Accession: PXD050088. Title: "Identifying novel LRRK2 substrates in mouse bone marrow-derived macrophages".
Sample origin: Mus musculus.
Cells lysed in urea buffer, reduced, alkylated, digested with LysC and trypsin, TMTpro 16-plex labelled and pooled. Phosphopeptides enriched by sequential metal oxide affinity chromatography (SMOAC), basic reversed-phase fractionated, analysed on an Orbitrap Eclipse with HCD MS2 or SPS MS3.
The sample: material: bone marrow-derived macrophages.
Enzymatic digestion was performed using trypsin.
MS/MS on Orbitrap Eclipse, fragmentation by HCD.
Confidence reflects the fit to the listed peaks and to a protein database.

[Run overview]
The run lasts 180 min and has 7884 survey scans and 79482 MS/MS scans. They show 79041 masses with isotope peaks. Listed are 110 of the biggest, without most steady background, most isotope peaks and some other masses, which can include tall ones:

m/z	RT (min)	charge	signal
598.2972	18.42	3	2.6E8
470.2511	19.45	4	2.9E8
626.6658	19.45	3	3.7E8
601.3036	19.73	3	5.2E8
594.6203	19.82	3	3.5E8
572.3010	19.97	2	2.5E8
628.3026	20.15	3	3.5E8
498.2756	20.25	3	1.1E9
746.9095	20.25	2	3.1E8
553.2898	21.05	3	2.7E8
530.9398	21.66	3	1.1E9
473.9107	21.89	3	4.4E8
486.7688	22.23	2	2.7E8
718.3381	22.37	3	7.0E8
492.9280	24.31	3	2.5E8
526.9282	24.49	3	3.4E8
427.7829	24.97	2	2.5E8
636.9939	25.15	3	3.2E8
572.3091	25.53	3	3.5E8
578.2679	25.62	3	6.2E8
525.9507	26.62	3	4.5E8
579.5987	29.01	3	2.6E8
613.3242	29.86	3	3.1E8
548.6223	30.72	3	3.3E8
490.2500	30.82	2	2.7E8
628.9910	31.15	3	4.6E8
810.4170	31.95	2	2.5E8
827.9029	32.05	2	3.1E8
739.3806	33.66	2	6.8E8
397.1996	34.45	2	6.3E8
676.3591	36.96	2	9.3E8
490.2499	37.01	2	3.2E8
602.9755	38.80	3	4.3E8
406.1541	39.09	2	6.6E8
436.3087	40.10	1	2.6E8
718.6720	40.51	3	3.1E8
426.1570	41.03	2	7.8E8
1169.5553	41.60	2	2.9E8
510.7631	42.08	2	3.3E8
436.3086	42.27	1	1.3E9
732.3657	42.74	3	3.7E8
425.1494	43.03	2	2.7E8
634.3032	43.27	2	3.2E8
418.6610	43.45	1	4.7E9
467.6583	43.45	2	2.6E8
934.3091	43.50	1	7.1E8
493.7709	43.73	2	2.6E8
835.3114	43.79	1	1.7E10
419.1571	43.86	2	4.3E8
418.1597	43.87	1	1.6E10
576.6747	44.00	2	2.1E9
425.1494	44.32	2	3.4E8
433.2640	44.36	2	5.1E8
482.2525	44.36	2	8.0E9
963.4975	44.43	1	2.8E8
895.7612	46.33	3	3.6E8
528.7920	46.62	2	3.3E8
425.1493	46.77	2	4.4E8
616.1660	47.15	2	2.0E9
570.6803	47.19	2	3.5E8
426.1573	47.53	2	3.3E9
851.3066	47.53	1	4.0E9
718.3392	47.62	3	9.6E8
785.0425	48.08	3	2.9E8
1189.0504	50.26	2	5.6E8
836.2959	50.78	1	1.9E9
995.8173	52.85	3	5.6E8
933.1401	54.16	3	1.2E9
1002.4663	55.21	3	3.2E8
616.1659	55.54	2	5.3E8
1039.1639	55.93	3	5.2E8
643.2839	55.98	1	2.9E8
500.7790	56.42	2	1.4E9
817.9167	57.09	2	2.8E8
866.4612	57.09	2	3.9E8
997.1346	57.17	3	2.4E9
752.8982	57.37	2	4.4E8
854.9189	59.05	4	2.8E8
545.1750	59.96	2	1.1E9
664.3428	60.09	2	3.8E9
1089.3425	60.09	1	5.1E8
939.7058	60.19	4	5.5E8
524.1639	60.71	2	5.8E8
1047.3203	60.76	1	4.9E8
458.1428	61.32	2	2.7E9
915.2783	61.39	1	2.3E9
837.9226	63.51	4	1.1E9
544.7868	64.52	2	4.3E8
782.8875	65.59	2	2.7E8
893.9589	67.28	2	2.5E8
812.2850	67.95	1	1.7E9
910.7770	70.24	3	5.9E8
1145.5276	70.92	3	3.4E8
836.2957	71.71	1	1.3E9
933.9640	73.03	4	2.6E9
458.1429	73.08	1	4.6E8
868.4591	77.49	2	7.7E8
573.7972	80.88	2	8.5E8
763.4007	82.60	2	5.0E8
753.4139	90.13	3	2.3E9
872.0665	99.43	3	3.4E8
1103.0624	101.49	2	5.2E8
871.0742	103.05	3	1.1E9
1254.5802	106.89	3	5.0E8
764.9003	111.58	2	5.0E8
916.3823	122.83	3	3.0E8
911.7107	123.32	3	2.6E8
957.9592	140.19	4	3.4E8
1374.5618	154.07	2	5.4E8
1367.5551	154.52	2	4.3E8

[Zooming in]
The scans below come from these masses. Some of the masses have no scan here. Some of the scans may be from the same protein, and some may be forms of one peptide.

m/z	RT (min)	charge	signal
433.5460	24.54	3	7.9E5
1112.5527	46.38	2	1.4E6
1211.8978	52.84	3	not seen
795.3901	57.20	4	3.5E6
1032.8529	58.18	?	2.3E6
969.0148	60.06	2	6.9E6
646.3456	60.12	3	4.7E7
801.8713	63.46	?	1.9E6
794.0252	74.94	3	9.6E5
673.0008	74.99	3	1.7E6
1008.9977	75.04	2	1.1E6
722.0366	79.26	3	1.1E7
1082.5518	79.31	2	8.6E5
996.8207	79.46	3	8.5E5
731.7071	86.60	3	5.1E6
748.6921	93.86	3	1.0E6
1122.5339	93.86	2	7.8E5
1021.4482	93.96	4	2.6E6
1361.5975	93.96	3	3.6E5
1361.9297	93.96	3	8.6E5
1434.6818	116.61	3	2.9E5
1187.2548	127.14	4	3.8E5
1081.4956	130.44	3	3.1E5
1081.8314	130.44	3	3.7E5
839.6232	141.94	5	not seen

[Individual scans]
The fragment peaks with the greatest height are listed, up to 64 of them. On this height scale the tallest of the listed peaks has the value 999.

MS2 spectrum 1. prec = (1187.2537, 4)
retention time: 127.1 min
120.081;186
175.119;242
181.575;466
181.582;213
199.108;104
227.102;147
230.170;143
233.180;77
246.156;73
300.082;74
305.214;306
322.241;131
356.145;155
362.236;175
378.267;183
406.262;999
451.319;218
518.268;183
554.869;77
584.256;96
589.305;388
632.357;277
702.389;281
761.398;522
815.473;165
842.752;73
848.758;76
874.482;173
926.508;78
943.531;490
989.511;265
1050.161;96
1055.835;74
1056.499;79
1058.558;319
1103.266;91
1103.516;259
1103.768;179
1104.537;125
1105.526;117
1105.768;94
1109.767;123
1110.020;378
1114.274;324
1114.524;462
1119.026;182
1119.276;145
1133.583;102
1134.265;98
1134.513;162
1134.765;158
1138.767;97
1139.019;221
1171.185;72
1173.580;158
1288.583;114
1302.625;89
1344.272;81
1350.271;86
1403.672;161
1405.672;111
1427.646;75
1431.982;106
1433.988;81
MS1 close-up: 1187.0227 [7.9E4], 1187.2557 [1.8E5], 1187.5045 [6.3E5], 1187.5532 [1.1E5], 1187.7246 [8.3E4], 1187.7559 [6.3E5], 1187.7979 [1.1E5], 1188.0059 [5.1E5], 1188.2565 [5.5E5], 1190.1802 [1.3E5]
Assigned peaks: 120.08 [imm. F]; 175.12 [y1]; 199.11 [int(PE-CO)]; 227.10 [int(PE)]; 246.16 [y2]; 305.21 [intact tag]; 356.15 [int(PEE)]; 378.27 [a1]; 406.26 [b1]; 518.27 [y5]; 584.26 [int(PEELD)]; 589.31 [y6]; 632.36 [b3]; 702.39 [y7]; 761.40 [b4]; 815.47 [y8]; 874.48 [b5]; 926.51 [y9-NH3]; 943.53 [y9]; 989.51 [b6]; 1058.56 [y10]; 1104.54 [b7]; 1173.58 [y11]; 1288.58 [b9-H3PO4]; 1302.63 [y12]; 1403.67 [y13]
Proposed sequence: [+304.2071]-TPEELDDS[+79.9663]DFETEDFDVRS[+79.9663]RTS[+79.9663]VQTEDDQLIAGQSAR, probability 20% / [+304.2071]-TPEELDDS[+79.9663]DFETEDFDVRSRT[+79.9663]S[+79.9663]VQTEDDQLIAGQSAR, probability 10% / [+304.2071]-TPEELDDS[+79.9663]DFET[+79.9663]EDFDVRSRTS[+79.9663]VQTEDDQLIAGQSAR, probability 10% / [+304.2071]-TPEELDDS[+79.9663]DFETEDFDVRS[+79.9663]RT[+79.9663]SVQTEDDQLIAGQSAR, probability 10%
The peaks do not settle the modification site.
Protein: Catenin alpha-1 (Ctnna1, P26231), if the peptide is right

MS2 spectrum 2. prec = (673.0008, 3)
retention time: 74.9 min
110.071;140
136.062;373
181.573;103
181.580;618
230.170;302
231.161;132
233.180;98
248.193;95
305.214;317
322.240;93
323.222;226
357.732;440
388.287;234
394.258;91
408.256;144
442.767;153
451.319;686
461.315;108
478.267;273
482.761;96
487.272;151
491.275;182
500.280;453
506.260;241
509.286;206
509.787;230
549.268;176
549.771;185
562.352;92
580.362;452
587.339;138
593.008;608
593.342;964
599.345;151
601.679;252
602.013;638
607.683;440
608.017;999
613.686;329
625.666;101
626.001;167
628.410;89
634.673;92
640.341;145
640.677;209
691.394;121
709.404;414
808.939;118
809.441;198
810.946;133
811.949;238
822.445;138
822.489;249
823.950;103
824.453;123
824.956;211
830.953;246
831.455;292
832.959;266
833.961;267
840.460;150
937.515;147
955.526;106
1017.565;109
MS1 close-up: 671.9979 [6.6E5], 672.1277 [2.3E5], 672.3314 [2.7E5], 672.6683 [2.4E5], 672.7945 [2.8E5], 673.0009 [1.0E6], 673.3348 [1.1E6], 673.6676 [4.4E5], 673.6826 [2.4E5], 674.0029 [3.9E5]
Assigned peaks: 231.16 [b1++]; 305.21 [intact tag]; 323.22 [b3++]; 357.73 [b4-H3PO4++]; 408.26 [b5-H3PO4++]; 451.32 [y1]; 461.32 [b1]; 549.27 [b7-H3PO4++]; 549.77 [b7-H3PO4++ M+1]; 562.35 [y2-H2O]; 580.36 [y2]; 628.41 [b3-NH3]; 640.34 [parent-H3PO4+++]; 640.68 [parent-H3PO4+++ M+1]; 691.39 [y3-H2O]; 709.40 [y3]; 822.49 [y4]; 937.52 [y5]
Proposed sequence: [+304.2071]-RLAS[+79.9663]TS[+79.9663]DIEEK[+304.2071], probability 95%
Protein: Protein phosphatase 1 regulatory subunit 12A (Ppp1r12a, Q9DBR7)

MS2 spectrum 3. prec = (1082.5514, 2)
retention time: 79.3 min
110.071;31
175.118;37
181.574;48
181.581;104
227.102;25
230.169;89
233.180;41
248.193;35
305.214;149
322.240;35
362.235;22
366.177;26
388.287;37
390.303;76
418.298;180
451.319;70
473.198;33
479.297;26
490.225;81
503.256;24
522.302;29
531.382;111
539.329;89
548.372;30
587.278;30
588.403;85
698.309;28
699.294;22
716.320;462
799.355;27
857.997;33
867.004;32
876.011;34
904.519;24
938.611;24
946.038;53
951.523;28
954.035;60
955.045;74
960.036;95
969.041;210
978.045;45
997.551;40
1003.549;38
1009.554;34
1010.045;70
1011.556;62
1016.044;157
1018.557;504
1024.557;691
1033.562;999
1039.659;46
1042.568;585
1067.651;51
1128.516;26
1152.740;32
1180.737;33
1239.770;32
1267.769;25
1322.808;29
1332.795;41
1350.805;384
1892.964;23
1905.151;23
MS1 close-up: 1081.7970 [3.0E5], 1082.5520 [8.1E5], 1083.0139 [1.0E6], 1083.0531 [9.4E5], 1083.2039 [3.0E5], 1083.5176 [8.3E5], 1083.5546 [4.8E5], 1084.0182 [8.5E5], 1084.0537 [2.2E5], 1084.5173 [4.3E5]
Assigned peaks: 227.10 [int(PE)]; 305.21 [intact tag]; 390.30 [a1]; 418.30 [b1]; 473.20 [y4-NH3]; 490.23 [y4]; 531.38 [b2]; 588.40 [b3]; 698.31 [y6-H2O]; 699.29 [y6-NH3]; 716.32 [y6]; 799.36 [y7-H3PO4]; 867.00 [b13-H3PO4++]; 938.61 [b6]; 960.04 [b15-H3PO4++]; 1033.56 [parent-H3PO4++]; 1039.66 [a7]; 1067.65 [b7]; 1128.52 [y10-H3PO4]; 1152.74 [a8]; 1180.74 [b8]; 1239.77 [a9]; 1267.77 [b9]; 1350.81 [b10-H3PO4]
Proposed sequence: [+304.2071]-LLGPPRELST[+79.9663]PERGEE, probability 99%
Protein: Testis-expressed protein 264 homolog (Tex264, E9Q137)

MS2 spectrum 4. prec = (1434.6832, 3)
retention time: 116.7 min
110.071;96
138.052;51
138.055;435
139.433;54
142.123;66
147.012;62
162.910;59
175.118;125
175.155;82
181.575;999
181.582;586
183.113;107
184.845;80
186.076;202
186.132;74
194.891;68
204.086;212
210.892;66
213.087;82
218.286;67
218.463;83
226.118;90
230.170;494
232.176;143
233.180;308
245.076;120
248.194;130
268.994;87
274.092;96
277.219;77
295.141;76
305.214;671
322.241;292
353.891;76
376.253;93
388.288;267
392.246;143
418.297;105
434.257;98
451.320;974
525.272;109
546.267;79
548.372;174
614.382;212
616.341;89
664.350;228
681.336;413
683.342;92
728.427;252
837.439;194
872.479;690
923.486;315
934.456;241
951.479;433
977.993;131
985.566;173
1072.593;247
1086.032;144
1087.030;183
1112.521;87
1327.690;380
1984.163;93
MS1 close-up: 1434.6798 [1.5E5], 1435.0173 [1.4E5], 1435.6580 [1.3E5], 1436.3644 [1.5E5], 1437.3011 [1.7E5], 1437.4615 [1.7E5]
Assigned peaks: 305.21 [intact tag]; 392.25 [b1]; 451.32 [y1]; 614.38 [y2]; 664.35 [b10-H3PO4++]; 681.34 [b4]; 728.43 [y3]; 837.44 [b5]; 872.48 [y5]; 923.49 [a6]; 934.46 [b6-NH3]; 951.48 [b6]; 977.99 [b16-H3PO4++]; 985.57 [y6]; 1072.59 [y7]; 1086.03 [b18-H3PO4++]; 1327.69 [b10-H3PO4]
Proposed sequence: [+304.2071]-SSSDRNPPLS[+79.9663]PQSSIDSELSASELDEDSIGSNYK[+304.2071] at M+2, probability 90%
Protein: SLAIN motif-containing protein 2 (Slain2, Q8CI08)

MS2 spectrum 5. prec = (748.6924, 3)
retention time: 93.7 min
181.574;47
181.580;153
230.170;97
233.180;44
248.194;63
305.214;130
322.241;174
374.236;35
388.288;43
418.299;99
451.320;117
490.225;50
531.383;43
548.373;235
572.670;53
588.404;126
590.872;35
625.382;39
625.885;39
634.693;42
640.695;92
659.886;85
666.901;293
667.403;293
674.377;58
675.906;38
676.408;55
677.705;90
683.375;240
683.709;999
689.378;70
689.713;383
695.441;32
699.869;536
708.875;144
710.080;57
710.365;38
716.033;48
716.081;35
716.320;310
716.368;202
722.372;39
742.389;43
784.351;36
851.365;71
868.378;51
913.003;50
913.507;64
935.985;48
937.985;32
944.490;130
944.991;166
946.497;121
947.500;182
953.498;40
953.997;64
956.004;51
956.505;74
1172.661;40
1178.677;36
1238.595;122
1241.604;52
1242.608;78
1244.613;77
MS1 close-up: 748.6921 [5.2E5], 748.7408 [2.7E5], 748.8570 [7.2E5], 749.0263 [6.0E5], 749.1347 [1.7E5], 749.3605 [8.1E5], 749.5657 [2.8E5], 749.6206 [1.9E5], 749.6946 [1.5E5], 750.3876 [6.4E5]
Compared with scan 3, this peptide measures about 79.97 Da heavier. The peaks in common include that scan's b1, b2, b3, y4 and y6.
Assigned peaks: 305.21 [intact tag]; 418.30 [b1]; 490.23 [y4]; 531.38 [b2]; 588.40 [b3]; 590.87 [b8++]; 625.38 [b9-H3PO4++]; 625.89 [b9-H3PO4++ M+1]; 674.38 [b9++]; 716.03 [parent-H3PO4+++]; 716.32 [y6]
Proposed sequence: [+304.2071]-LLGPPRELS[+79.9663]T[+79.9663]PERGEE, probability 90%
Protein: Testis-expressed protein 264 homolog (Tex264, E9Q137)

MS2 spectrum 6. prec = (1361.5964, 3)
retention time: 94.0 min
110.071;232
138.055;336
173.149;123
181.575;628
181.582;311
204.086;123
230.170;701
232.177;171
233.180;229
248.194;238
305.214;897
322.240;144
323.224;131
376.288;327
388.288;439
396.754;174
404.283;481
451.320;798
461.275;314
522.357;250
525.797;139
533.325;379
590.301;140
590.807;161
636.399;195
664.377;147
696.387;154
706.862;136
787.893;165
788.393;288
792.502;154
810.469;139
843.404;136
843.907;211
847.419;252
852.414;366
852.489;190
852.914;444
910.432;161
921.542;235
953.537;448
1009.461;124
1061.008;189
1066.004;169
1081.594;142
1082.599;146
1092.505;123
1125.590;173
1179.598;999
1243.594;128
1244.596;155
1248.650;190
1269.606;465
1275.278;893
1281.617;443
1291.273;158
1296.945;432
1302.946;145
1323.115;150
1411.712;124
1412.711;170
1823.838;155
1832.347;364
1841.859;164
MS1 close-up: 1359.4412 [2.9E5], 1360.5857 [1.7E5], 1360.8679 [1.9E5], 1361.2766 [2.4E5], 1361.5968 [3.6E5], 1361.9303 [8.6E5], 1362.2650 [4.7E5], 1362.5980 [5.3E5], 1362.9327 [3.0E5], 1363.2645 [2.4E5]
Assigned peaks: 305.21 [intact tag]; 376.29 [a1]; 396.75 [y4++]; 404.28 [b1]; 451.32 [y1]; 461.28 [y5++]; 522.36 [y2]; 525.80 [y6++]; 533.33 [b2]; 636.40 [y3]; 696.39 [b3]; 787.89 [y10-H3PO4++]; 788.39 [y10-H3PO4++ M+1]; 792.50 [y4]; 852.41 [y11-H3PO4++]; 852.49 [b4]; 852.91 [y11-H3PO4++ M+1]; 921.54 [y5]; 1092.51 [b16-H3PO4++]; 1179.60 [b7-CH4SO]; 1243.59 [b7]; 1244.60 [b7 M+1]; 1248.65 [y8-H3PO4]; 1411.71 [y9-H3PO4]; 1412.71 [y9-H3PO4 M+1]
Proposed sequence: [+304.2071]-VEYREM[+15.9949]DES[+79.9663]LANLSEDEYYS[+79.9663]EEERNAK[+304.2071], probability 60% / [+304.2071]-VEYREM[+15.9949]DESLANLS[+79.9663]EDEYYS[+79.9663]EEERNAK[+304.2071], probability 40%
The peaks do not settle the modification site.
Protein: Lysine-specific histone demethylase 1A (Kdm1a, Q6ZQ88)

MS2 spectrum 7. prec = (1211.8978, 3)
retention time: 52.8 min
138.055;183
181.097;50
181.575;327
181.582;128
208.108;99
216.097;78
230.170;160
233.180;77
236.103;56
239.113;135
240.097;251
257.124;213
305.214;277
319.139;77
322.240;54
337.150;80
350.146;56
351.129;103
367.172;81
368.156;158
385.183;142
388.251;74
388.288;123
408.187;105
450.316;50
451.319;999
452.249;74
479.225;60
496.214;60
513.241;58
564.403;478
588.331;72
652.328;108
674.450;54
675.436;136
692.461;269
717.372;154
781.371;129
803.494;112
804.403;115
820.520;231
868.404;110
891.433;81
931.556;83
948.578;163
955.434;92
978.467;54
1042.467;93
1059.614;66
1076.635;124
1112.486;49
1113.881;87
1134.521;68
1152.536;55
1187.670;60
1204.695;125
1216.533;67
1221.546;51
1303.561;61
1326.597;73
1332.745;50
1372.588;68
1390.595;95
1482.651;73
Assigned peaks: 216.10 [int(SQ)]; 257.12 [int(QQ)]; 305.21 [intact tag]; 385.18 [int(QQQ)]; 451.32 [y1]; 452.25 [b1]; 513.24 [int(QQQQ)]; 564.40 [y2]; 588.33 [b3-CH4SO]; 652.33 [b3]; 674.45 [y3-H2O]; 675.44 [y3-NH3]; 692.46 [y3]; 717.37 [b4-CH4SO]; 781.37 [b4]; 803.49 [y4-NH3]; 804.40 [b5-CH4SO]; 820.52 [y4]; 868.40 [b5]; 891.43 [b6-CH4SO]; 931.56 [y5-NH3]; 948.58 [y5]; 955.43 [b6]; 978.47 [b7-CH4SO]; 1042.47 [b7]; 1059.61 [y6-NH3]; 1076.64 [y6]; 1152.54 [b9-CH4SO]; 1187.67 [y7-NH3]; 1204.70 [y7]; 1216.53 [b9]; 1303.56 [b10]; 1326.60 [b11-CH4SO]; 1332.75 [y8]; 1372.59 [b11-H2O]; 1390.60 [b11]
Proposed sequence: [+304.2071]-M[+15.9949]AEESSSSSSSSS[+79.9663]PTAATSQQQQQQQLK[+304.2071] at M+1, probability 60% / [+304.2071]-M[+15.9949]AEESSSSSSSSSPTAATS[+79.9663]QQQQQQQLK[+304.2071] at M+1, probability 10% / [+304.2071]-M[+15.9949]AEESSSSSSSS[+79.9663]SPTAATSQQQQQQQLK[+304.2071] at M+1, probability 10% / [+304.2071]-M[+15.9949]AEESSSSSSSSSPTAAT[+79.9663]SQQQQQQQLK[+304.2071] at M+1, probability 10%
The peaks do not settle the modification site.
Protein: Cullin-4B (Cul4b, A2A432)

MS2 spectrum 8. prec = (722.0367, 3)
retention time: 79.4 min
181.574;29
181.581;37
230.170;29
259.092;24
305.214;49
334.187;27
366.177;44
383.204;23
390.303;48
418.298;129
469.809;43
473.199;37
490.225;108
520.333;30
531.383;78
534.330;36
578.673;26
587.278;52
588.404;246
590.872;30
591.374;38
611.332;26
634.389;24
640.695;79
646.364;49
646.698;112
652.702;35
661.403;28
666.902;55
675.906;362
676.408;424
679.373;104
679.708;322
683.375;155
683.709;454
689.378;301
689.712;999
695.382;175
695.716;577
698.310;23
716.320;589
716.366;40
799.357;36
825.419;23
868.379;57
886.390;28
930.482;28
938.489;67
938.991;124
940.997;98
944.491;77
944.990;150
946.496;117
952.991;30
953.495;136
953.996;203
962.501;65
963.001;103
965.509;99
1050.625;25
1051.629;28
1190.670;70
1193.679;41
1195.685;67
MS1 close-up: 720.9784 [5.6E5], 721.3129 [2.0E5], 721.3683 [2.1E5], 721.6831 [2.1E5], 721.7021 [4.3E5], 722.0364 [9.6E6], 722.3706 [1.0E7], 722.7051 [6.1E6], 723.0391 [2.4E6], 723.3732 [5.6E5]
Same neutral mass as scan 3, at another charge and at about the same time. Shared peaks include scan 3's b1, b2, b3, y4 and y6.
Assigned peaks: 259.09 [y2-H2O]; 305.21 [intact tag]; 383.20 [int(PRE)]; 390.30 [a1]; 418.30 [b1]; 469.81 [b6++]; 473.20 [y4-NH3]; 490.23 [y4]; 531.38 [b2]; 534.33 [b7++]; 588.40 [b3]; 590.87 [b8++]; 591.37 [b8++ M+1]; 634.39 [b9++]; 675.91 [b10-H3PO4++]; 676.41 [b10-H3PO4++ M+1]; 689.38 [parent-H3PO4+++]; 698.31 [y6-H2O]; 716.32 [y6]; 716.37 [parent-NH3+++]; 799.36 [y7-H3PO4]; 886.39 [y8-H3PO4]; 1050.63 [b7-NH3]; 1051.63 [b7-NH3 M+1]
Proposed sequence: [+304.2071]-LLGPPRELST[+79.9663]PERGEE, probability 98%
Protein: Testis-expressed protein 264 homolog (Tex264, E9Q137)

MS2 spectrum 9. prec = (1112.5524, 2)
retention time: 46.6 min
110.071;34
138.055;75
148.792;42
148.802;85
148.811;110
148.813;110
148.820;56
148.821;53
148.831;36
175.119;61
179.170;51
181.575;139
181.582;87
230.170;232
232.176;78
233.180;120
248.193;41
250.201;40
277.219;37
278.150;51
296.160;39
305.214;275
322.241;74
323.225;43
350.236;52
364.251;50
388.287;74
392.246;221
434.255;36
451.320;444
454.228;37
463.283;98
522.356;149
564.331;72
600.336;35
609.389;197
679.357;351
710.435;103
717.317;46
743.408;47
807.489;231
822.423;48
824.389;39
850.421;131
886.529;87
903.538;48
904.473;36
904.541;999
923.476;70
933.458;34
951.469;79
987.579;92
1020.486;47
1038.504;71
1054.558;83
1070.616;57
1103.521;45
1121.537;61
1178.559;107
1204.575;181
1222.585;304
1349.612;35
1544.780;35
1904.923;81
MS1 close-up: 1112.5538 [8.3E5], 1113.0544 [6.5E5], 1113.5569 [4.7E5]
Assigned peaks: 278.15 [int(PPT-H2O)]; 296.16 [int(PPT)]; 305.21 [intact tag]; 364.25 [a1]; 392.25 [b1]; 451.32 [y1]; 454.23 [int(PPTSA)]; 463.28 [b2]; 522.36 [y2]; 564.33 [b3]; 609.39 [y3]; 679.36 [b4]; 710.44 [y4]; 807.49 [y5]; 822.42 [a6]; 850.42 [b6]; 886.53 [y6-H2O]; 904.54 [y6]; 923.48 [a7]; 933.46 [b7-H2O]; 951.47 [b7]; 987.58 [y7-H3PO4]; 1020.49 [b8-H2O]; 1038.50 [b8]; 1121.54 [b9-H2O]; 1222.59 [b10-H3PO4]
Proposed sequence: [+304.2071]-SATDGNTSTT[+79.9663]PPTSAK[+304.2071], probability 95%
Protein: Cullin-4B (Cul4b, A2A432)

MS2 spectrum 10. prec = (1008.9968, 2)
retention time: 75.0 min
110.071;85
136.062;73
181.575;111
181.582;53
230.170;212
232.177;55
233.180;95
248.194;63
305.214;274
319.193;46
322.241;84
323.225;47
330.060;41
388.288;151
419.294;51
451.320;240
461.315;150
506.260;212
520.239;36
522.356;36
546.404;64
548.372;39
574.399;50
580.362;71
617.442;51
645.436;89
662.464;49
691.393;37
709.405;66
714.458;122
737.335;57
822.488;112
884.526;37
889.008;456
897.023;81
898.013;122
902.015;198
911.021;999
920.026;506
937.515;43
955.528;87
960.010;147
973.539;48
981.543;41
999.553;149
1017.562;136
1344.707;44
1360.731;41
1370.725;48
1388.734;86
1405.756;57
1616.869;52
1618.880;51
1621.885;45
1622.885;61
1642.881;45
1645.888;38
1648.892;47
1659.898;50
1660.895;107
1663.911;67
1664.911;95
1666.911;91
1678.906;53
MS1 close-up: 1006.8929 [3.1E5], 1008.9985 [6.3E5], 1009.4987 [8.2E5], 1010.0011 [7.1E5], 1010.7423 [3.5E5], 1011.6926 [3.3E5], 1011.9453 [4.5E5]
The same neutral mass as scan 2, at another charge and at about the same time. Recurring here: scan 2's b1, y1, y2, y3, y4 and y5.
Assigned peaks: 305.21 [intact tag]; 451.32 [y1]; 461.32 [b1]; 546.40 [a2]; 574.40 [b2]; 580.36 [y2]; 617.44 [a3]; 645.44 [b3]; 691.39 [y3-H2O]; 709.41 [y3]; 714.46 [b4-H3PO4]; 822.49 [y4]; 937.52 [y5]; 960.01 [parent-H3PO4++]
Proposed sequence: [+304.2071]-RLAS[+79.9663]TS[+79.9663]DIEEK[+304.2071], probability 75% / [+304.2071]-RLAST[+79.9663]S[+79.9663]DIEEK[+304.2071], probability 15% / [+304.2071]-RLAS[+79.9663]T[+79.9663]SDIEEK[+304.2071], probability 5%
The peaks do not settle the modification site.
Protein: Protein phosphatase 1 regulatory subunit 12A (Ppp1r12a, Q9DBR7)

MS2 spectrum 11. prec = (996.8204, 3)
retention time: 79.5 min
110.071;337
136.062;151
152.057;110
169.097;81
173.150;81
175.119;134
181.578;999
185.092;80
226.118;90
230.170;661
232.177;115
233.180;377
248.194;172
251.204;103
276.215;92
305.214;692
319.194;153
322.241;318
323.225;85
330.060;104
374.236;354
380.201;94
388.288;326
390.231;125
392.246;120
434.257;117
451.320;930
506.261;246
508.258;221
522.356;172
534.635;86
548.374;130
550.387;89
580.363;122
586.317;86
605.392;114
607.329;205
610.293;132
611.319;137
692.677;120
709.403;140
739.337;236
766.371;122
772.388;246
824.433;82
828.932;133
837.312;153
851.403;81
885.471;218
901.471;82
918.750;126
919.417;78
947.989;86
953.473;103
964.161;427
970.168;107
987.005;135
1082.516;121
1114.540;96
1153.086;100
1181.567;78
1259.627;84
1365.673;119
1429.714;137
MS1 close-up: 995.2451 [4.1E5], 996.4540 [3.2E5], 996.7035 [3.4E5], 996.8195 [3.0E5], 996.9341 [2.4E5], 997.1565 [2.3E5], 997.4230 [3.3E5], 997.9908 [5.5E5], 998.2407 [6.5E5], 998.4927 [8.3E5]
Assigned peaks: 110.07 [imm. H]; 305.21 [intact tag]; 451.32 [y1]; 580.36 [y2]; 586.32 [b3-H3PO4]; 610.29 [y7++]; 709.40 [y3]; 824.43 [y4]; 953.47 [y5]; 964.16 [parent-H3PO4+++]; 1082.52 [y6]; 1153.09 [y17++]; 1429.71 [y9]
Proposed sequence: [+304.2071]-S[+79.9663]PDSTLRSPSFPIHEEDEEK[+304.2071], probability 90%
Protein: E3 ubiquitin-protein ligase MGRN1 (Mgrn1, Q9D074)

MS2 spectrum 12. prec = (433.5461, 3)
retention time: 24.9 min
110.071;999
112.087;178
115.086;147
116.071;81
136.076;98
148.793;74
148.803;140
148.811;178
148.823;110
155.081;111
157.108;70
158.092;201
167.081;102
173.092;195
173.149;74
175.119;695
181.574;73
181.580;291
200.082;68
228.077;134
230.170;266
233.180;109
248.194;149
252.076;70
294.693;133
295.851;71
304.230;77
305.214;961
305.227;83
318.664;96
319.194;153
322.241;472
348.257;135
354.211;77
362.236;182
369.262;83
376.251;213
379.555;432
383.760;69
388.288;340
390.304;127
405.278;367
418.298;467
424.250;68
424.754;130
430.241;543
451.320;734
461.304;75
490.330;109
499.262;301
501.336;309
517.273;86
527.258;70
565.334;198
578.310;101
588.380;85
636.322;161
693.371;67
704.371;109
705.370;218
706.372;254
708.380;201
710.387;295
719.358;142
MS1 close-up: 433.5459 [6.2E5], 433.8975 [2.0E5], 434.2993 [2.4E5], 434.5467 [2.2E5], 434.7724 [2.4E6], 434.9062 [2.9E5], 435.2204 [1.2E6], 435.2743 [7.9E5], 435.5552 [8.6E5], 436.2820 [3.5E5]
Assigned peaks: 110.07 [imm. H]; 112.09 [imm. R-NH3]; 157.11 [y1-H2O]; 158.09 [y1-NH3]; 175.12 [y1]; 305.21 [intact tag]; 318.66 [y6-H3PO4++]; 390.30 [a1]; 418.30 [b1]; 430.24 [y4]; 499.26 [y5-H3PO4]; 501.34 [b2-CH4SO]; 565.33 [b2]; 636.32 [y6-H3PO4]
Proposed sequence: [+304.2071]-LM[+15.9949]HS[+79.9663]PTGR, probability 75%
Protein: Regulator of G-protein signaling 19 (Rgs19, Q9CX84), if the peptide is right

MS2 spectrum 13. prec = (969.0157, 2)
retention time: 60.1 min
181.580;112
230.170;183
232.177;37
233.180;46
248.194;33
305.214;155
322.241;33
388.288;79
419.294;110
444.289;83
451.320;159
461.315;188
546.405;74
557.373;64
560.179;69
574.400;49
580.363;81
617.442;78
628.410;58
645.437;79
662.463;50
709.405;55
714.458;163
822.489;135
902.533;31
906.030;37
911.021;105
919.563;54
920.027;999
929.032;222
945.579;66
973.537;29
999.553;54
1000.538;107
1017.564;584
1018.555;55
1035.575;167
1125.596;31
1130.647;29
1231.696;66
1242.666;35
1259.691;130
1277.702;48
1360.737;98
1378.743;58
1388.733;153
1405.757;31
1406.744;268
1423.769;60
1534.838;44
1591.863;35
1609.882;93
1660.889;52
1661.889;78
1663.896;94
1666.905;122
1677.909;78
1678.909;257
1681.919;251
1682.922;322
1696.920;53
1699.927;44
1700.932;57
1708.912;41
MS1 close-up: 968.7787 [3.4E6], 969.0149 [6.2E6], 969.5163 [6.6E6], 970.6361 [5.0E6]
Relative to scan 2, the neutral mass is about 79.96 Da lighter. Recurring here: that scan's b1, y1, y2, y3 and y4.
Assigned peaks: 305.21 [intact tag]; 451.32 [y1]; 461.32 [b1]; 546.41 [a2]; 557.37 [b2-NH3]; 574.40 [b2]; 580.36 [y2]; 617.44 [a3]; 628.41 [b3-NH3]; 645.44 [b3]; 709.41 [y3]; 714.46 [b4-H3PO4]; 822.49 [y4]; 902.53 [b6-H3PO4]; 920.03 [parent-H3PO4++]; 1017.56 [b7-H3PO4]; 1125.60 [y7]; 1130.65 [b8-H3PO4]; 1259.69 [b9-H3PO4]; 1378.74 [y10-H3PO4]; 1388.73 [b10-H3PO4]
Proposed sequence: [+304.2071]-RLAS[+79.9663]TSDIEEK[+304.2071], probability 90% / [+304.2071]-RLASTS[+79.9663]DIEEK[+304.2071], probability 5%
The peaks do not settle the modification site.
Protein: Protein phosphatase 1 regulatory subunit 12A (Ppp1r12a, Q9DBR7)

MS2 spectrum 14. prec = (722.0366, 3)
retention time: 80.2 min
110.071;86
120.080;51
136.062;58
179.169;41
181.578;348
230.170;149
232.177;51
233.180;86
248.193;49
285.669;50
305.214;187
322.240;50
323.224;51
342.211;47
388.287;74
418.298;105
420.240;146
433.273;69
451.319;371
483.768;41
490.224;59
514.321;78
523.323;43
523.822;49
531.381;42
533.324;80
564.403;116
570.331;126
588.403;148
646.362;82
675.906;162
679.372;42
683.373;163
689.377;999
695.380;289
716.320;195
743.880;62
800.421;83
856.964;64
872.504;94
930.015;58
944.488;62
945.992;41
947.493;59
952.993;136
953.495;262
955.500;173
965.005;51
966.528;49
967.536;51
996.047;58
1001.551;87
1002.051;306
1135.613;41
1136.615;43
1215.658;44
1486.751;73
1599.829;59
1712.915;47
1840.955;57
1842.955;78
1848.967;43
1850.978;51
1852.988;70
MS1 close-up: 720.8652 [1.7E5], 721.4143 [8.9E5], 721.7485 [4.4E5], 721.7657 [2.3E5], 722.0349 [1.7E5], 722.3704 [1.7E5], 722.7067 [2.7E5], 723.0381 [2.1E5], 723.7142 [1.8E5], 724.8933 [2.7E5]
Same neutral mass as scan 3, at another charge. Recurring here: scan 3's b1, b2, b3, y4 and y6.
Assigned peaks: 305.21 [intact tag]; 418.30 [b1]; 490.22 [y4]; 531.38 [b2]; 588.40 [b3]; 675.91 [b10-H3PO4++]; 689.38 [parent-H3PO4+++]; 716.32 [y6]
Proposed sequence: [+304.2071]-LLGPPRELST[+79.9663]PERGEE, probability 70% / [+304.2071]-LLGPPRELS[+79.9663]TPERGEE, probability 20%
The peaks do not settle the modification site.
Protein: Testis-expressed protein 264 homolog (Tex264, E9Q137)

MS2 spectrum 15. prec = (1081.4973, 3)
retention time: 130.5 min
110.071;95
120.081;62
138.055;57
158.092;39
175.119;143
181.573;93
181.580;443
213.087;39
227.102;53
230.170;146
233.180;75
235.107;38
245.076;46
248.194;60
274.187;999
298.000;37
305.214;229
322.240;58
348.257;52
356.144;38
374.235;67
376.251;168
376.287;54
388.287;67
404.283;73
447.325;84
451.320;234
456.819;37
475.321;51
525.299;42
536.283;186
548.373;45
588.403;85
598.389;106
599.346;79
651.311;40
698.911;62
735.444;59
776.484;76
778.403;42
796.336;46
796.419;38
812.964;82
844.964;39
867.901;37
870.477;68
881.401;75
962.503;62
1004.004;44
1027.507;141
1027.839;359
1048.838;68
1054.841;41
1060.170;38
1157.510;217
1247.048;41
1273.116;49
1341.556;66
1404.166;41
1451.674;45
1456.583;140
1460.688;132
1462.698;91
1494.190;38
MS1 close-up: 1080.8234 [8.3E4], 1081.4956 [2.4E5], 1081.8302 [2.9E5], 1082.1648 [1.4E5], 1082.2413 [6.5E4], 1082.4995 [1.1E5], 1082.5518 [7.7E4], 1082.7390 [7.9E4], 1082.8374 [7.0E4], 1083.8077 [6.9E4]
Assigned peaks: 120.08 [imm. F]; 158.09 [y1-NH3]; 175.12 [y1]; 274.19 [y2]; 305.21 [intact tag]; 348.26 [a1]; 356.14 [int(PEE)]; 376.25 [b1]; 447.33 [a2]; 475.32 [b2]; 536.28 [y4]; 588.40 [b3]; 651.31 [y5]; 735.44 [b4]; 844.96 [b12++]; 881.40 [y7]; 1048.84 [parent-H3PO4+++]; 1060.17 [parent-CH4SO+++]; 1157.51 [y9]; 1341.56 [y11-H3PO4]; 1456.58 [y12-H3PO4]
Proposed sequence: [+304.2071]-AVLM[+15.9949]IRTPEELDDS[+79.9663]DFETEDFDVR, probability 99%
Protein: Catenin alpha-1 (Ctnna1, P26231)

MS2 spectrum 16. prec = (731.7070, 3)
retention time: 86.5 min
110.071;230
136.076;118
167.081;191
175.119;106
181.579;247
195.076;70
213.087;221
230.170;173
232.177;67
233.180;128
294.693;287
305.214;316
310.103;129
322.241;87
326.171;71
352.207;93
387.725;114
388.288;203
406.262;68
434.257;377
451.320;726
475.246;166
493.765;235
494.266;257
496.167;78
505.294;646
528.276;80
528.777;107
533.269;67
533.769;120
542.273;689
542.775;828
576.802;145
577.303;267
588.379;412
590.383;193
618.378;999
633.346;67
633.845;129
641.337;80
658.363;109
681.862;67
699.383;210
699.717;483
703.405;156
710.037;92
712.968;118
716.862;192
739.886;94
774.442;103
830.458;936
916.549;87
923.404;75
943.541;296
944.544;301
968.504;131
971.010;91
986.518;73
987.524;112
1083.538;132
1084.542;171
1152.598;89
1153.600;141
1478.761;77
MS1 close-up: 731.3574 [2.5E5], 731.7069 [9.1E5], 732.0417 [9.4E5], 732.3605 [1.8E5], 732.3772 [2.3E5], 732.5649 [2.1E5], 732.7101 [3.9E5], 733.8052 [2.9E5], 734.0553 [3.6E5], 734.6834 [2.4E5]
Assigned peaks: 110.07 [imm. H]; 213.09 [int(PD)]; 294.69 [y2++]; 305.21 [intact tag]; 326.17 [int(LPD)]; 352.21 [y3++]; 387.73 [y4++]; 406.26 [a1]; 434.26 [b1]; 451.32 [y1]; 493.77 [y6++]; 494.27 [y6++ M+1]; 505.29 [b2]; 528.28 [y7-H3PO4++]; 576.80 [y8-H3PO4++]; 588.38 [y2]; 590.38 [a3]; 618.38 [b3]; 633.35 [y9-H3PO4++]; 703.41 [y3]; 774.44 [y4]; 830.46 [b5]; 943.54 [b6]; 944.54 [b6 M+1]; 968.50 [y6-H2O]; 986.52 [y6]; 1152.60 [y8-H3PO4]
Proposed sequence: [+304.2071]-EALPDLPS[+79.9663]PDADHK[+304.2071], probability 99%
Protein: Centromere/kinetochore protein zw10 homolog (Zw10, O54692)

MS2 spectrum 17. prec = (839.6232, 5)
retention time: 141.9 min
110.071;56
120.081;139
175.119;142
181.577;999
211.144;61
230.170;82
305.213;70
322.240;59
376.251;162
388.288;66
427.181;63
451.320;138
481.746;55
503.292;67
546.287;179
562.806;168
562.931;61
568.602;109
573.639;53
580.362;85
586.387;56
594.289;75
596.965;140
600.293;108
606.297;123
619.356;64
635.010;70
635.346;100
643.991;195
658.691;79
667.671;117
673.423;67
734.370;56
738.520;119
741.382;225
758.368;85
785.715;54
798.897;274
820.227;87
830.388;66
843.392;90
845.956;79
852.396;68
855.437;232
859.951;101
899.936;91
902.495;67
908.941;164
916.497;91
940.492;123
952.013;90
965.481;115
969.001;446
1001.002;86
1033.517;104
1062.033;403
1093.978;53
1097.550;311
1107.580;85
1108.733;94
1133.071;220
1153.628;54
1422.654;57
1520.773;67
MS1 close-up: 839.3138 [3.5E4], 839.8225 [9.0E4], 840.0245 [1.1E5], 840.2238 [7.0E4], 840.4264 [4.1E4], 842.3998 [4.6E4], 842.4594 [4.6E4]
Assigned peaks: 175.12 [y1]; 211.14 [int(PL)]; 305.21 [intact tag]; 481.75 [b6-H3PO4++]; 546.29 [y4]; 562.81 [y9++]; 568.60 [b12+++]; 606.30 [b13+++]; 643.99 [b14+++]; 667.67 [b15+++]; 741.38 [y12++]; 758.37 [y6]; 798.90 [y13++]; 843.39 [b12-H2O++]; 852.40 [b12++]; 855.44 [y14++]; 859.95 [b13-H3PO4++]; 899.94 [b13-H2O++]; 908.94 [b13++]; 916.50 [b14-H3PO4++]; 940.49 [y16++]; 952.01 [b15-H3PO4++]; 965.48 [b14++]; 969.00 [y17++]; 1001.00 [b15++]; 1033.52 [y18++]; 1062.03 [y19++]; 1097.55 [y20++]; 1107.58 [y9-NH3]; 1133.07 [y21++]
Proposed sequence: [+304.2071]-RTS[+79.9663]SEDLRDATSLLAAGEGGLLDEVEPLRPDELER, probability 35% / [+304.2071]-RTSS[+79.9663]EDLRDATSLLAAGEGGLLDEVEPLRPDELER, probability 35% / [+304.2071]-RT[+79.9663]SSEDLRDATSLLAAGEGGLLDEVEPLRPDELER, probability 20%
The peaks do not settle the modification site.
Protein: SLAIN motif-containing protein 2 (Slain2, Q8CI08)

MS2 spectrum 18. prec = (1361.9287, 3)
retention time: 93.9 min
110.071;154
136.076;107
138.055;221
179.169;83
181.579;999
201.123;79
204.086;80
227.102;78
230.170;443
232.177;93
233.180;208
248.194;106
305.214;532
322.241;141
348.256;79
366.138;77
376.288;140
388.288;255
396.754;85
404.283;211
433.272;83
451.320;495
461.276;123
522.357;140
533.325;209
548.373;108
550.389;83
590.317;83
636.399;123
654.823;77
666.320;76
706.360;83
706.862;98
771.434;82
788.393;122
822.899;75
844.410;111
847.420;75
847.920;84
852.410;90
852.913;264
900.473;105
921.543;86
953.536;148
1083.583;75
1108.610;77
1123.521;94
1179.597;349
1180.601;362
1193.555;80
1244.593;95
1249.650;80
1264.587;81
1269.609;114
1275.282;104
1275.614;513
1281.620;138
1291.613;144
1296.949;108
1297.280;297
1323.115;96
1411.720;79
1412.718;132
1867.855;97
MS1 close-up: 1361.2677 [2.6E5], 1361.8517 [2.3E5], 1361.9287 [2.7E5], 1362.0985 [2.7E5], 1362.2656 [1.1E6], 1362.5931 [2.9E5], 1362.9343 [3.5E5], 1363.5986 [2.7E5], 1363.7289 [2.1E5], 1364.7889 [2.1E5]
Assigned peaks: 136.08 [imm. Y]; 305.21 [intact tag]; 376.29 [a1]; 396.75 [y4++]; 404.28 [b1]; 451.32 [y1]; 461.28 [y5++]; 522.36 [y2]; 533.33 [b2]; 590.32 [y7++]; 636.40 [y3]; 706.36 [y9-H3PO4++]; 706.86 [y9-H3PO4++ M+1]; 852.41 [y11-H3PO4++]; 852.91 [y11-H3PO4++ M+1]; 921.54 [y5]; 1179.60 [b7-CH4SO]; 1180.60 [b7-CH4SO M+1]; 1411.72 [y9-H3PO4]; 1412.72 [y9-H3PO4 M+1]
Proposed sequence: [+304.2071]-VEYREM[+15.9949]DES[+79.9663]LANLSEDEYYS[+79.9663]EEERNAK[+304.2071] at M+1, probability 35% / [+304.2071]-VEYREM[+15.9949]DESLANLS[+79.9663]EDEYYS[+79.9663]EEERNAK[+304.2071] at M+1, probability 35% / [+304.2071]-VEY[+79.9663]REM[+15.9949]DESLANLSEDEYYS[+79.9663]EEERNAK[+304.2071] at M+1, probability 15%
The peaks do not settle the modification site.
Protein: Lysine-specific histone demethylase 1A (Kdm1a, Q6ZQ88)

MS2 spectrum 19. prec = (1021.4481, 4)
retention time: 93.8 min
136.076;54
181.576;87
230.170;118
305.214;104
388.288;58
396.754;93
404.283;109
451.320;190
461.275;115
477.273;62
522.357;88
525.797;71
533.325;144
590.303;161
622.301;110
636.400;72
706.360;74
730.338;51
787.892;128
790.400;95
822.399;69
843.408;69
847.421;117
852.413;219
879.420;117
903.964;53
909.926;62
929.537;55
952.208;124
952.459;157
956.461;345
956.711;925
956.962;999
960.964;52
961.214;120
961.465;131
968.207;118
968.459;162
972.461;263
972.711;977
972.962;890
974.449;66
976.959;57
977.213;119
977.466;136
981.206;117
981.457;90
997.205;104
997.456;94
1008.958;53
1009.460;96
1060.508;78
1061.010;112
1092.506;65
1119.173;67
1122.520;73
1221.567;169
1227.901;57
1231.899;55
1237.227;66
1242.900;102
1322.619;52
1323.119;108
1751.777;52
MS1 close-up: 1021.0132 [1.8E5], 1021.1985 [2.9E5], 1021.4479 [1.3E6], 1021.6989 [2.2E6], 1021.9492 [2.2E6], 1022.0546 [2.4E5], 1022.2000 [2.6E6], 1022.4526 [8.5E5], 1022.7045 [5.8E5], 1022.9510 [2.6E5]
Assigned peaks: 136.08 [imm. Y]; 305.21 [intact tag]; 396.75 [y4++]; 404.28 [b1]; 451.32 [y1]; 461.28 [y5++]; 522.36 [y2]; 525.80 [y6++]; 533.33 [b2]; 622.30 [b7++]; 636.40 [y3]; 706.36 [y9-H3PO4++]; 730.34 [b9++]; 787.89 [y10-H3PO4++]; 822.40 [b11++]; 852.41 [y11-H3PO4++]; 879.42 [b12++]; 909.93 [y12-H3PO4++]; 974.45 [y13-H3PO4++]; 1092.51 [b16-H3PO4++]
Proposed sequence: [+304.2071]-VEYREM[+15.9949]DESLANLS[+79.9663]EDEYYS[+79.9663]EEERNAK[+304.2071], probability 99%
Protein: Lysine-specific histone demethylase 1A (Kdm1a, Q6ZQ88)

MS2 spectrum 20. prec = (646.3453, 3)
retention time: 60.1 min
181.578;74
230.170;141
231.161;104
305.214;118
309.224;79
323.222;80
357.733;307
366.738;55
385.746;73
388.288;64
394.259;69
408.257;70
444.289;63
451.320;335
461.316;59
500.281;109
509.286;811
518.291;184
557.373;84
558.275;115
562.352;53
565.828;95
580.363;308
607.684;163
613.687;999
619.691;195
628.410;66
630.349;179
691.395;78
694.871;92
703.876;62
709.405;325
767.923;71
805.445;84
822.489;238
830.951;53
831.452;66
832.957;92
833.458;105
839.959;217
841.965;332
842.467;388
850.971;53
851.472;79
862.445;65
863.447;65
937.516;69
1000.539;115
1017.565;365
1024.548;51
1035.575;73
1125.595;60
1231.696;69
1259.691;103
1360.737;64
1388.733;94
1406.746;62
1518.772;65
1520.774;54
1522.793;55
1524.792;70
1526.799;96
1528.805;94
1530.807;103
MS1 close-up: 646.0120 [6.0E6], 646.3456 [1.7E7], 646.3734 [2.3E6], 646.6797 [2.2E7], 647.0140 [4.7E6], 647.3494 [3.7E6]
Same neutral mass as scan 13, in a different charge state and at about the same time. Shared peaks include scan 13's b1, y1, y2, y3, y4 and y7.
Assigned peaks: 231.16 [b1++]; 305.21 [intact tag]; 323.22 [b3++]; 357.73 [b4-H3PO4++]; 408.26 [b5-H3PO4++]; 451.32 [y1]; 461.32 [b1]; 509.29 [b7-H3PO4++]; 557.37 [b2-NH3]; 558.28 [b7++]; 562.35 [y2-H2O]; 565.83 [b8-H3PO4++]; 580.36 [y2]; 613.69 [parent-H3PO4+++]; 628.41 [b3-NH3]; 630.35 [b9-H3PO4++]; 691.40 [y3-H2O]; 694.87 [b10-H3PO4++]; 709.41 [y3]; 822.49 [y4]; 937.52 [y5]; 1017.57 [b7-H3PO4]; 1024.55 [y6]; 1125.60 [y7]; 1259.69 [b9-H3PO4]; 1388.73 [b10-H3PO4]
Proposed sequence: [+304.2071]-RLAS[+79.9663]TSDIEEK[+304.2071], probability 98%
Protein: Protein phosphatase 1 regulatory subunit 12A (Ppp1r12a, Q9DBR7)

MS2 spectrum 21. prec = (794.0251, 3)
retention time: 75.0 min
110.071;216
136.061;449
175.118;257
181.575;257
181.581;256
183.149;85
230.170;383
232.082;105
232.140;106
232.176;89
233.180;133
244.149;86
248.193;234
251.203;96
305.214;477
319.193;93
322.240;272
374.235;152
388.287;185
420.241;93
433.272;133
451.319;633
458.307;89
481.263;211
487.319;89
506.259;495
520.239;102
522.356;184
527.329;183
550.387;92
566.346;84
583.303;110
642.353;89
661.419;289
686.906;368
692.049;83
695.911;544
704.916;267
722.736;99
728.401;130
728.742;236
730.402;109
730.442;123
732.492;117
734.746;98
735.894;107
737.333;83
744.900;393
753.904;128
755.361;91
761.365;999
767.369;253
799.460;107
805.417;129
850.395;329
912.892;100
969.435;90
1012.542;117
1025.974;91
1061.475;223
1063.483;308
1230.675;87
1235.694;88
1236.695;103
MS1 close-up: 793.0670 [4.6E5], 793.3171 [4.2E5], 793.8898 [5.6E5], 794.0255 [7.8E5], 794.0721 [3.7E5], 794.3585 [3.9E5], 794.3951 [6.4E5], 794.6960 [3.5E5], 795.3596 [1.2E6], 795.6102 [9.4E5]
Assigned peaks: 175.12 [y1]; 232.14 [y2]; 305.21 [intact tag]; 458.31 [y4]; 481.26 [y8-H3PO4++]; 527.33 [y5-H3PO4]; 583.30 [b2]; 642.35 [a3]; 761.37 [parent-H3PO4+++]; 805.42 [y7-H3PO4]; 850.40 [y16-H3PO4++]; 912.89 [b14-H3PO4++]; 969.44 [b15-H3PO4++]; 1025.97 [b16-H3PO4++]
Proposed sequence: [+304.2071]-YDSSSTSSSDRYDS[+79.9663]LLGR, probability 90%
Protein: Protein phosphatase 1 regulatory subunit 12A (Ppp1r12a, Q9DBR7)

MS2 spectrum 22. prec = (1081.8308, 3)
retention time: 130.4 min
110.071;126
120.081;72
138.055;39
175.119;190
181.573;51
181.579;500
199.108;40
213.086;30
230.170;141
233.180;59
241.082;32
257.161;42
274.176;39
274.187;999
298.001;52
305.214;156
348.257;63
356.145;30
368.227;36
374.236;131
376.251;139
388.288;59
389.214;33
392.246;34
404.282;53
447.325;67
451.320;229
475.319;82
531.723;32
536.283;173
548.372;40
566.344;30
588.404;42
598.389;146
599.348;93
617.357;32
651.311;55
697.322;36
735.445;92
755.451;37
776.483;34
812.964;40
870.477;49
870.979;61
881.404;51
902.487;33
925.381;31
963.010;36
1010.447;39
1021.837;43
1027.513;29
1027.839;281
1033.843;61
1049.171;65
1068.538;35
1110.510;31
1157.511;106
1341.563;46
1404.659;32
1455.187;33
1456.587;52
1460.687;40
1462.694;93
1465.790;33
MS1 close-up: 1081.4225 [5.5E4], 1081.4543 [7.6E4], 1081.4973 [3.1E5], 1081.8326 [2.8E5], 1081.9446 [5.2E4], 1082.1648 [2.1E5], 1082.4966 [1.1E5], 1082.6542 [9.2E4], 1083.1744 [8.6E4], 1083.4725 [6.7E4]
Assigned peaks: 120.08 [imm. F]; 175.12 [y1]; 199.11 [int(TP)]; 257.16 [y2-NH3]; 274.19 [y2]; 305.21 [intact tag]; 348.26 [a1]; 356.15 [int(PEE)]; 376.25 [b1]; 389.21 [y3]; 447.33 [a2]; 475.32 [b2]; 536.28 [y4]; 588.40 [b3]; 651.31 [y5]; 735.45 [b4]; 881.40 [y7]; 1010.45 [y8]; 1157.51 [y9]; 1341.56 [y11-H3PO4]; 1456.59 [y12-H3PO4]
Proposed sequence: [+304.2071]-AVLM[+15.9949]IRTPEELDDS[+79.9663]DFETEDFDVR at M+1, probability 98%
Protein: Catenin alpha-1 (Ctnna1, P26231)

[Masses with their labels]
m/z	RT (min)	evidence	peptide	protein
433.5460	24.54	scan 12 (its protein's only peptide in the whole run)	[+304.2071]-LM[+15.9949]HS[+79.9663]PTGR (uncertain)	Rgs19, if the peptide is right (rests on one peptide)
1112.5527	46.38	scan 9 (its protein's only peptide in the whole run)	[+304.2071]-SATDGNTSTT[+79.9663]PPTSAK[+304.2071]	Cul4b (rests on one peptide)
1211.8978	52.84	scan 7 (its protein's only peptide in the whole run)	[+304.2071]-M[+15.9949]AEESSSSSSSSS[+79.9663]PTAATSQQQQQQQLK[+304.2071] at M+1 (site uncertain)	Cul4b (rests on one peptide)
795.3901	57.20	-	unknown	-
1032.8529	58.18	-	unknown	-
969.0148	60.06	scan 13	[+304.2071]-RLAS[+79.9663]TSDIEEK[+304.2071] (site uncertain)	Ppp1r12a
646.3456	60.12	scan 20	[+304.2071]-RLAS[+79.9663]TSDIEEK[+304.2071]	Ppp1r12a
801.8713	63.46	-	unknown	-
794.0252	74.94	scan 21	[+304.2071]-YDSSSTSSSDRYDS[+79.9663]LLGR	Ppp1r12a
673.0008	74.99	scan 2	[+304.2071]-RLAS[+79.9663]TS[+79.9663]DIEEK[+304.2071]	Ppp1r12a
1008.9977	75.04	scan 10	[+304.2071]-RLAS[+79.9663]TS[+79.9663]DIEEK[+304.2071] (site uncertain)	Ppp1r12a
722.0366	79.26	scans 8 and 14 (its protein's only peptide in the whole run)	[+304.2071]-LLGPPRELST[+79.9663]PERGEE	Tex264 (rests on one peptide)
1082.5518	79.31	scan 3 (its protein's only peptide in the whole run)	[+304.2071]-LLGPPRELST[+79.9663]PERGEE	Tex264 (rests on one peptide)
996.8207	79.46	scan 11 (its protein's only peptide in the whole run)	[+304.2071]-S[+79.9663]PDSTLRSPSFPIHEEDEEK[+304.2071]	Mgrn1 (rests on one peptide)
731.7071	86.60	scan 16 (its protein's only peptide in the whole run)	[+304.2071]-EALPDLPS[+79.9663]PDADHK[+304.2071]	Zw10 (rests on one peptide)
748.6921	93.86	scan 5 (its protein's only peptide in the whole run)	[+304.2071]-LLGPPRELS[+79.9663]T[+79.9663]PERGEE	Tex264 (rests on one peptide)
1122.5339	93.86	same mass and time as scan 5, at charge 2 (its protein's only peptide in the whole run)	[+304.2071]-LLGPPRELS[+79.9663]T[+79.9663]PERGEE	Tex264 (rests on one peptide)
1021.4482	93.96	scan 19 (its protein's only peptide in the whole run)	[+304.2071]-VEYREM[+15.9949]DESLANLS[+79.9663]EDEYYS[+79.9663]EEERNAK[+304.2071]	Kdm1a (rests on one peptide)
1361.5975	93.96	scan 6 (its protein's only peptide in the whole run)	[+304.2071]-VEYREM[+15.9949]DES[+79.9663]LANLSEDEYYS[+79.9663]EEERNAK[+304.2071] (site uncertain)	Kdm1a (rests on one peptide)
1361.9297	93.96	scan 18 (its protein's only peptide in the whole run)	[+304.2071]-VEYREM[+15.9949]DES[+79.9663]LANLSEDEYYS[+79.9663]EEERNAK[+304.2071] at M+1 (site uncertain)	Kdm1a (rests on one peptide)
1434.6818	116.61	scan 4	[+304.2071]-SSSDRNPPLS[+79.9663]PQSSIDSELSASELDEDSIGSNYK[+304.2071] at M+2	Slain2
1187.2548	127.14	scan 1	[+304.2071]-TPEELDDS[+79.9663]DFETEDFDVRS[+79.9663]RTS[+79.9663]VQTEDDQLIAGQSAR (only a guess)	Ctnna1, if the peptide is right
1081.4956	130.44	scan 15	[+304.2071]-AVLM[+15.9949]IRTPEELDDS[+79.9663]DFETEDFDVR	Ctnna1
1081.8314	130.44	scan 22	[+304.2071]-AVLM[+15.9949]IRTPEELDDS[+79.9663]DFETEDFDVR at M+1	Ctnna1
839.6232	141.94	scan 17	[+304.2071]-RTS[+79.9663]SEDLRDATSLLAAGEGGLLDEVEPLRPDELER (site uncertain)	Slain2

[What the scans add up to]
- Scans 2, 10, 13, 20 and 21: 2 peptides of Protein phosphatase 1 regulatory subunit 12A (Ppp1r12a, Q9DBR7). These scans cover residues 504-514 and 889-906 of its 1029 residues.
- Scans 4 and 17: 2 peptides of SLAIN motif-containing protein 2 (Slain2, Q8CI08). These scans cover residues 85-119 and 239-272 of its 581 residues.
- Scans 7 and 9: 2 peptides of Cullin-4B (Cul4b, A2A432). These scans cover residues 97-112 and 188-215 of its 970 residues.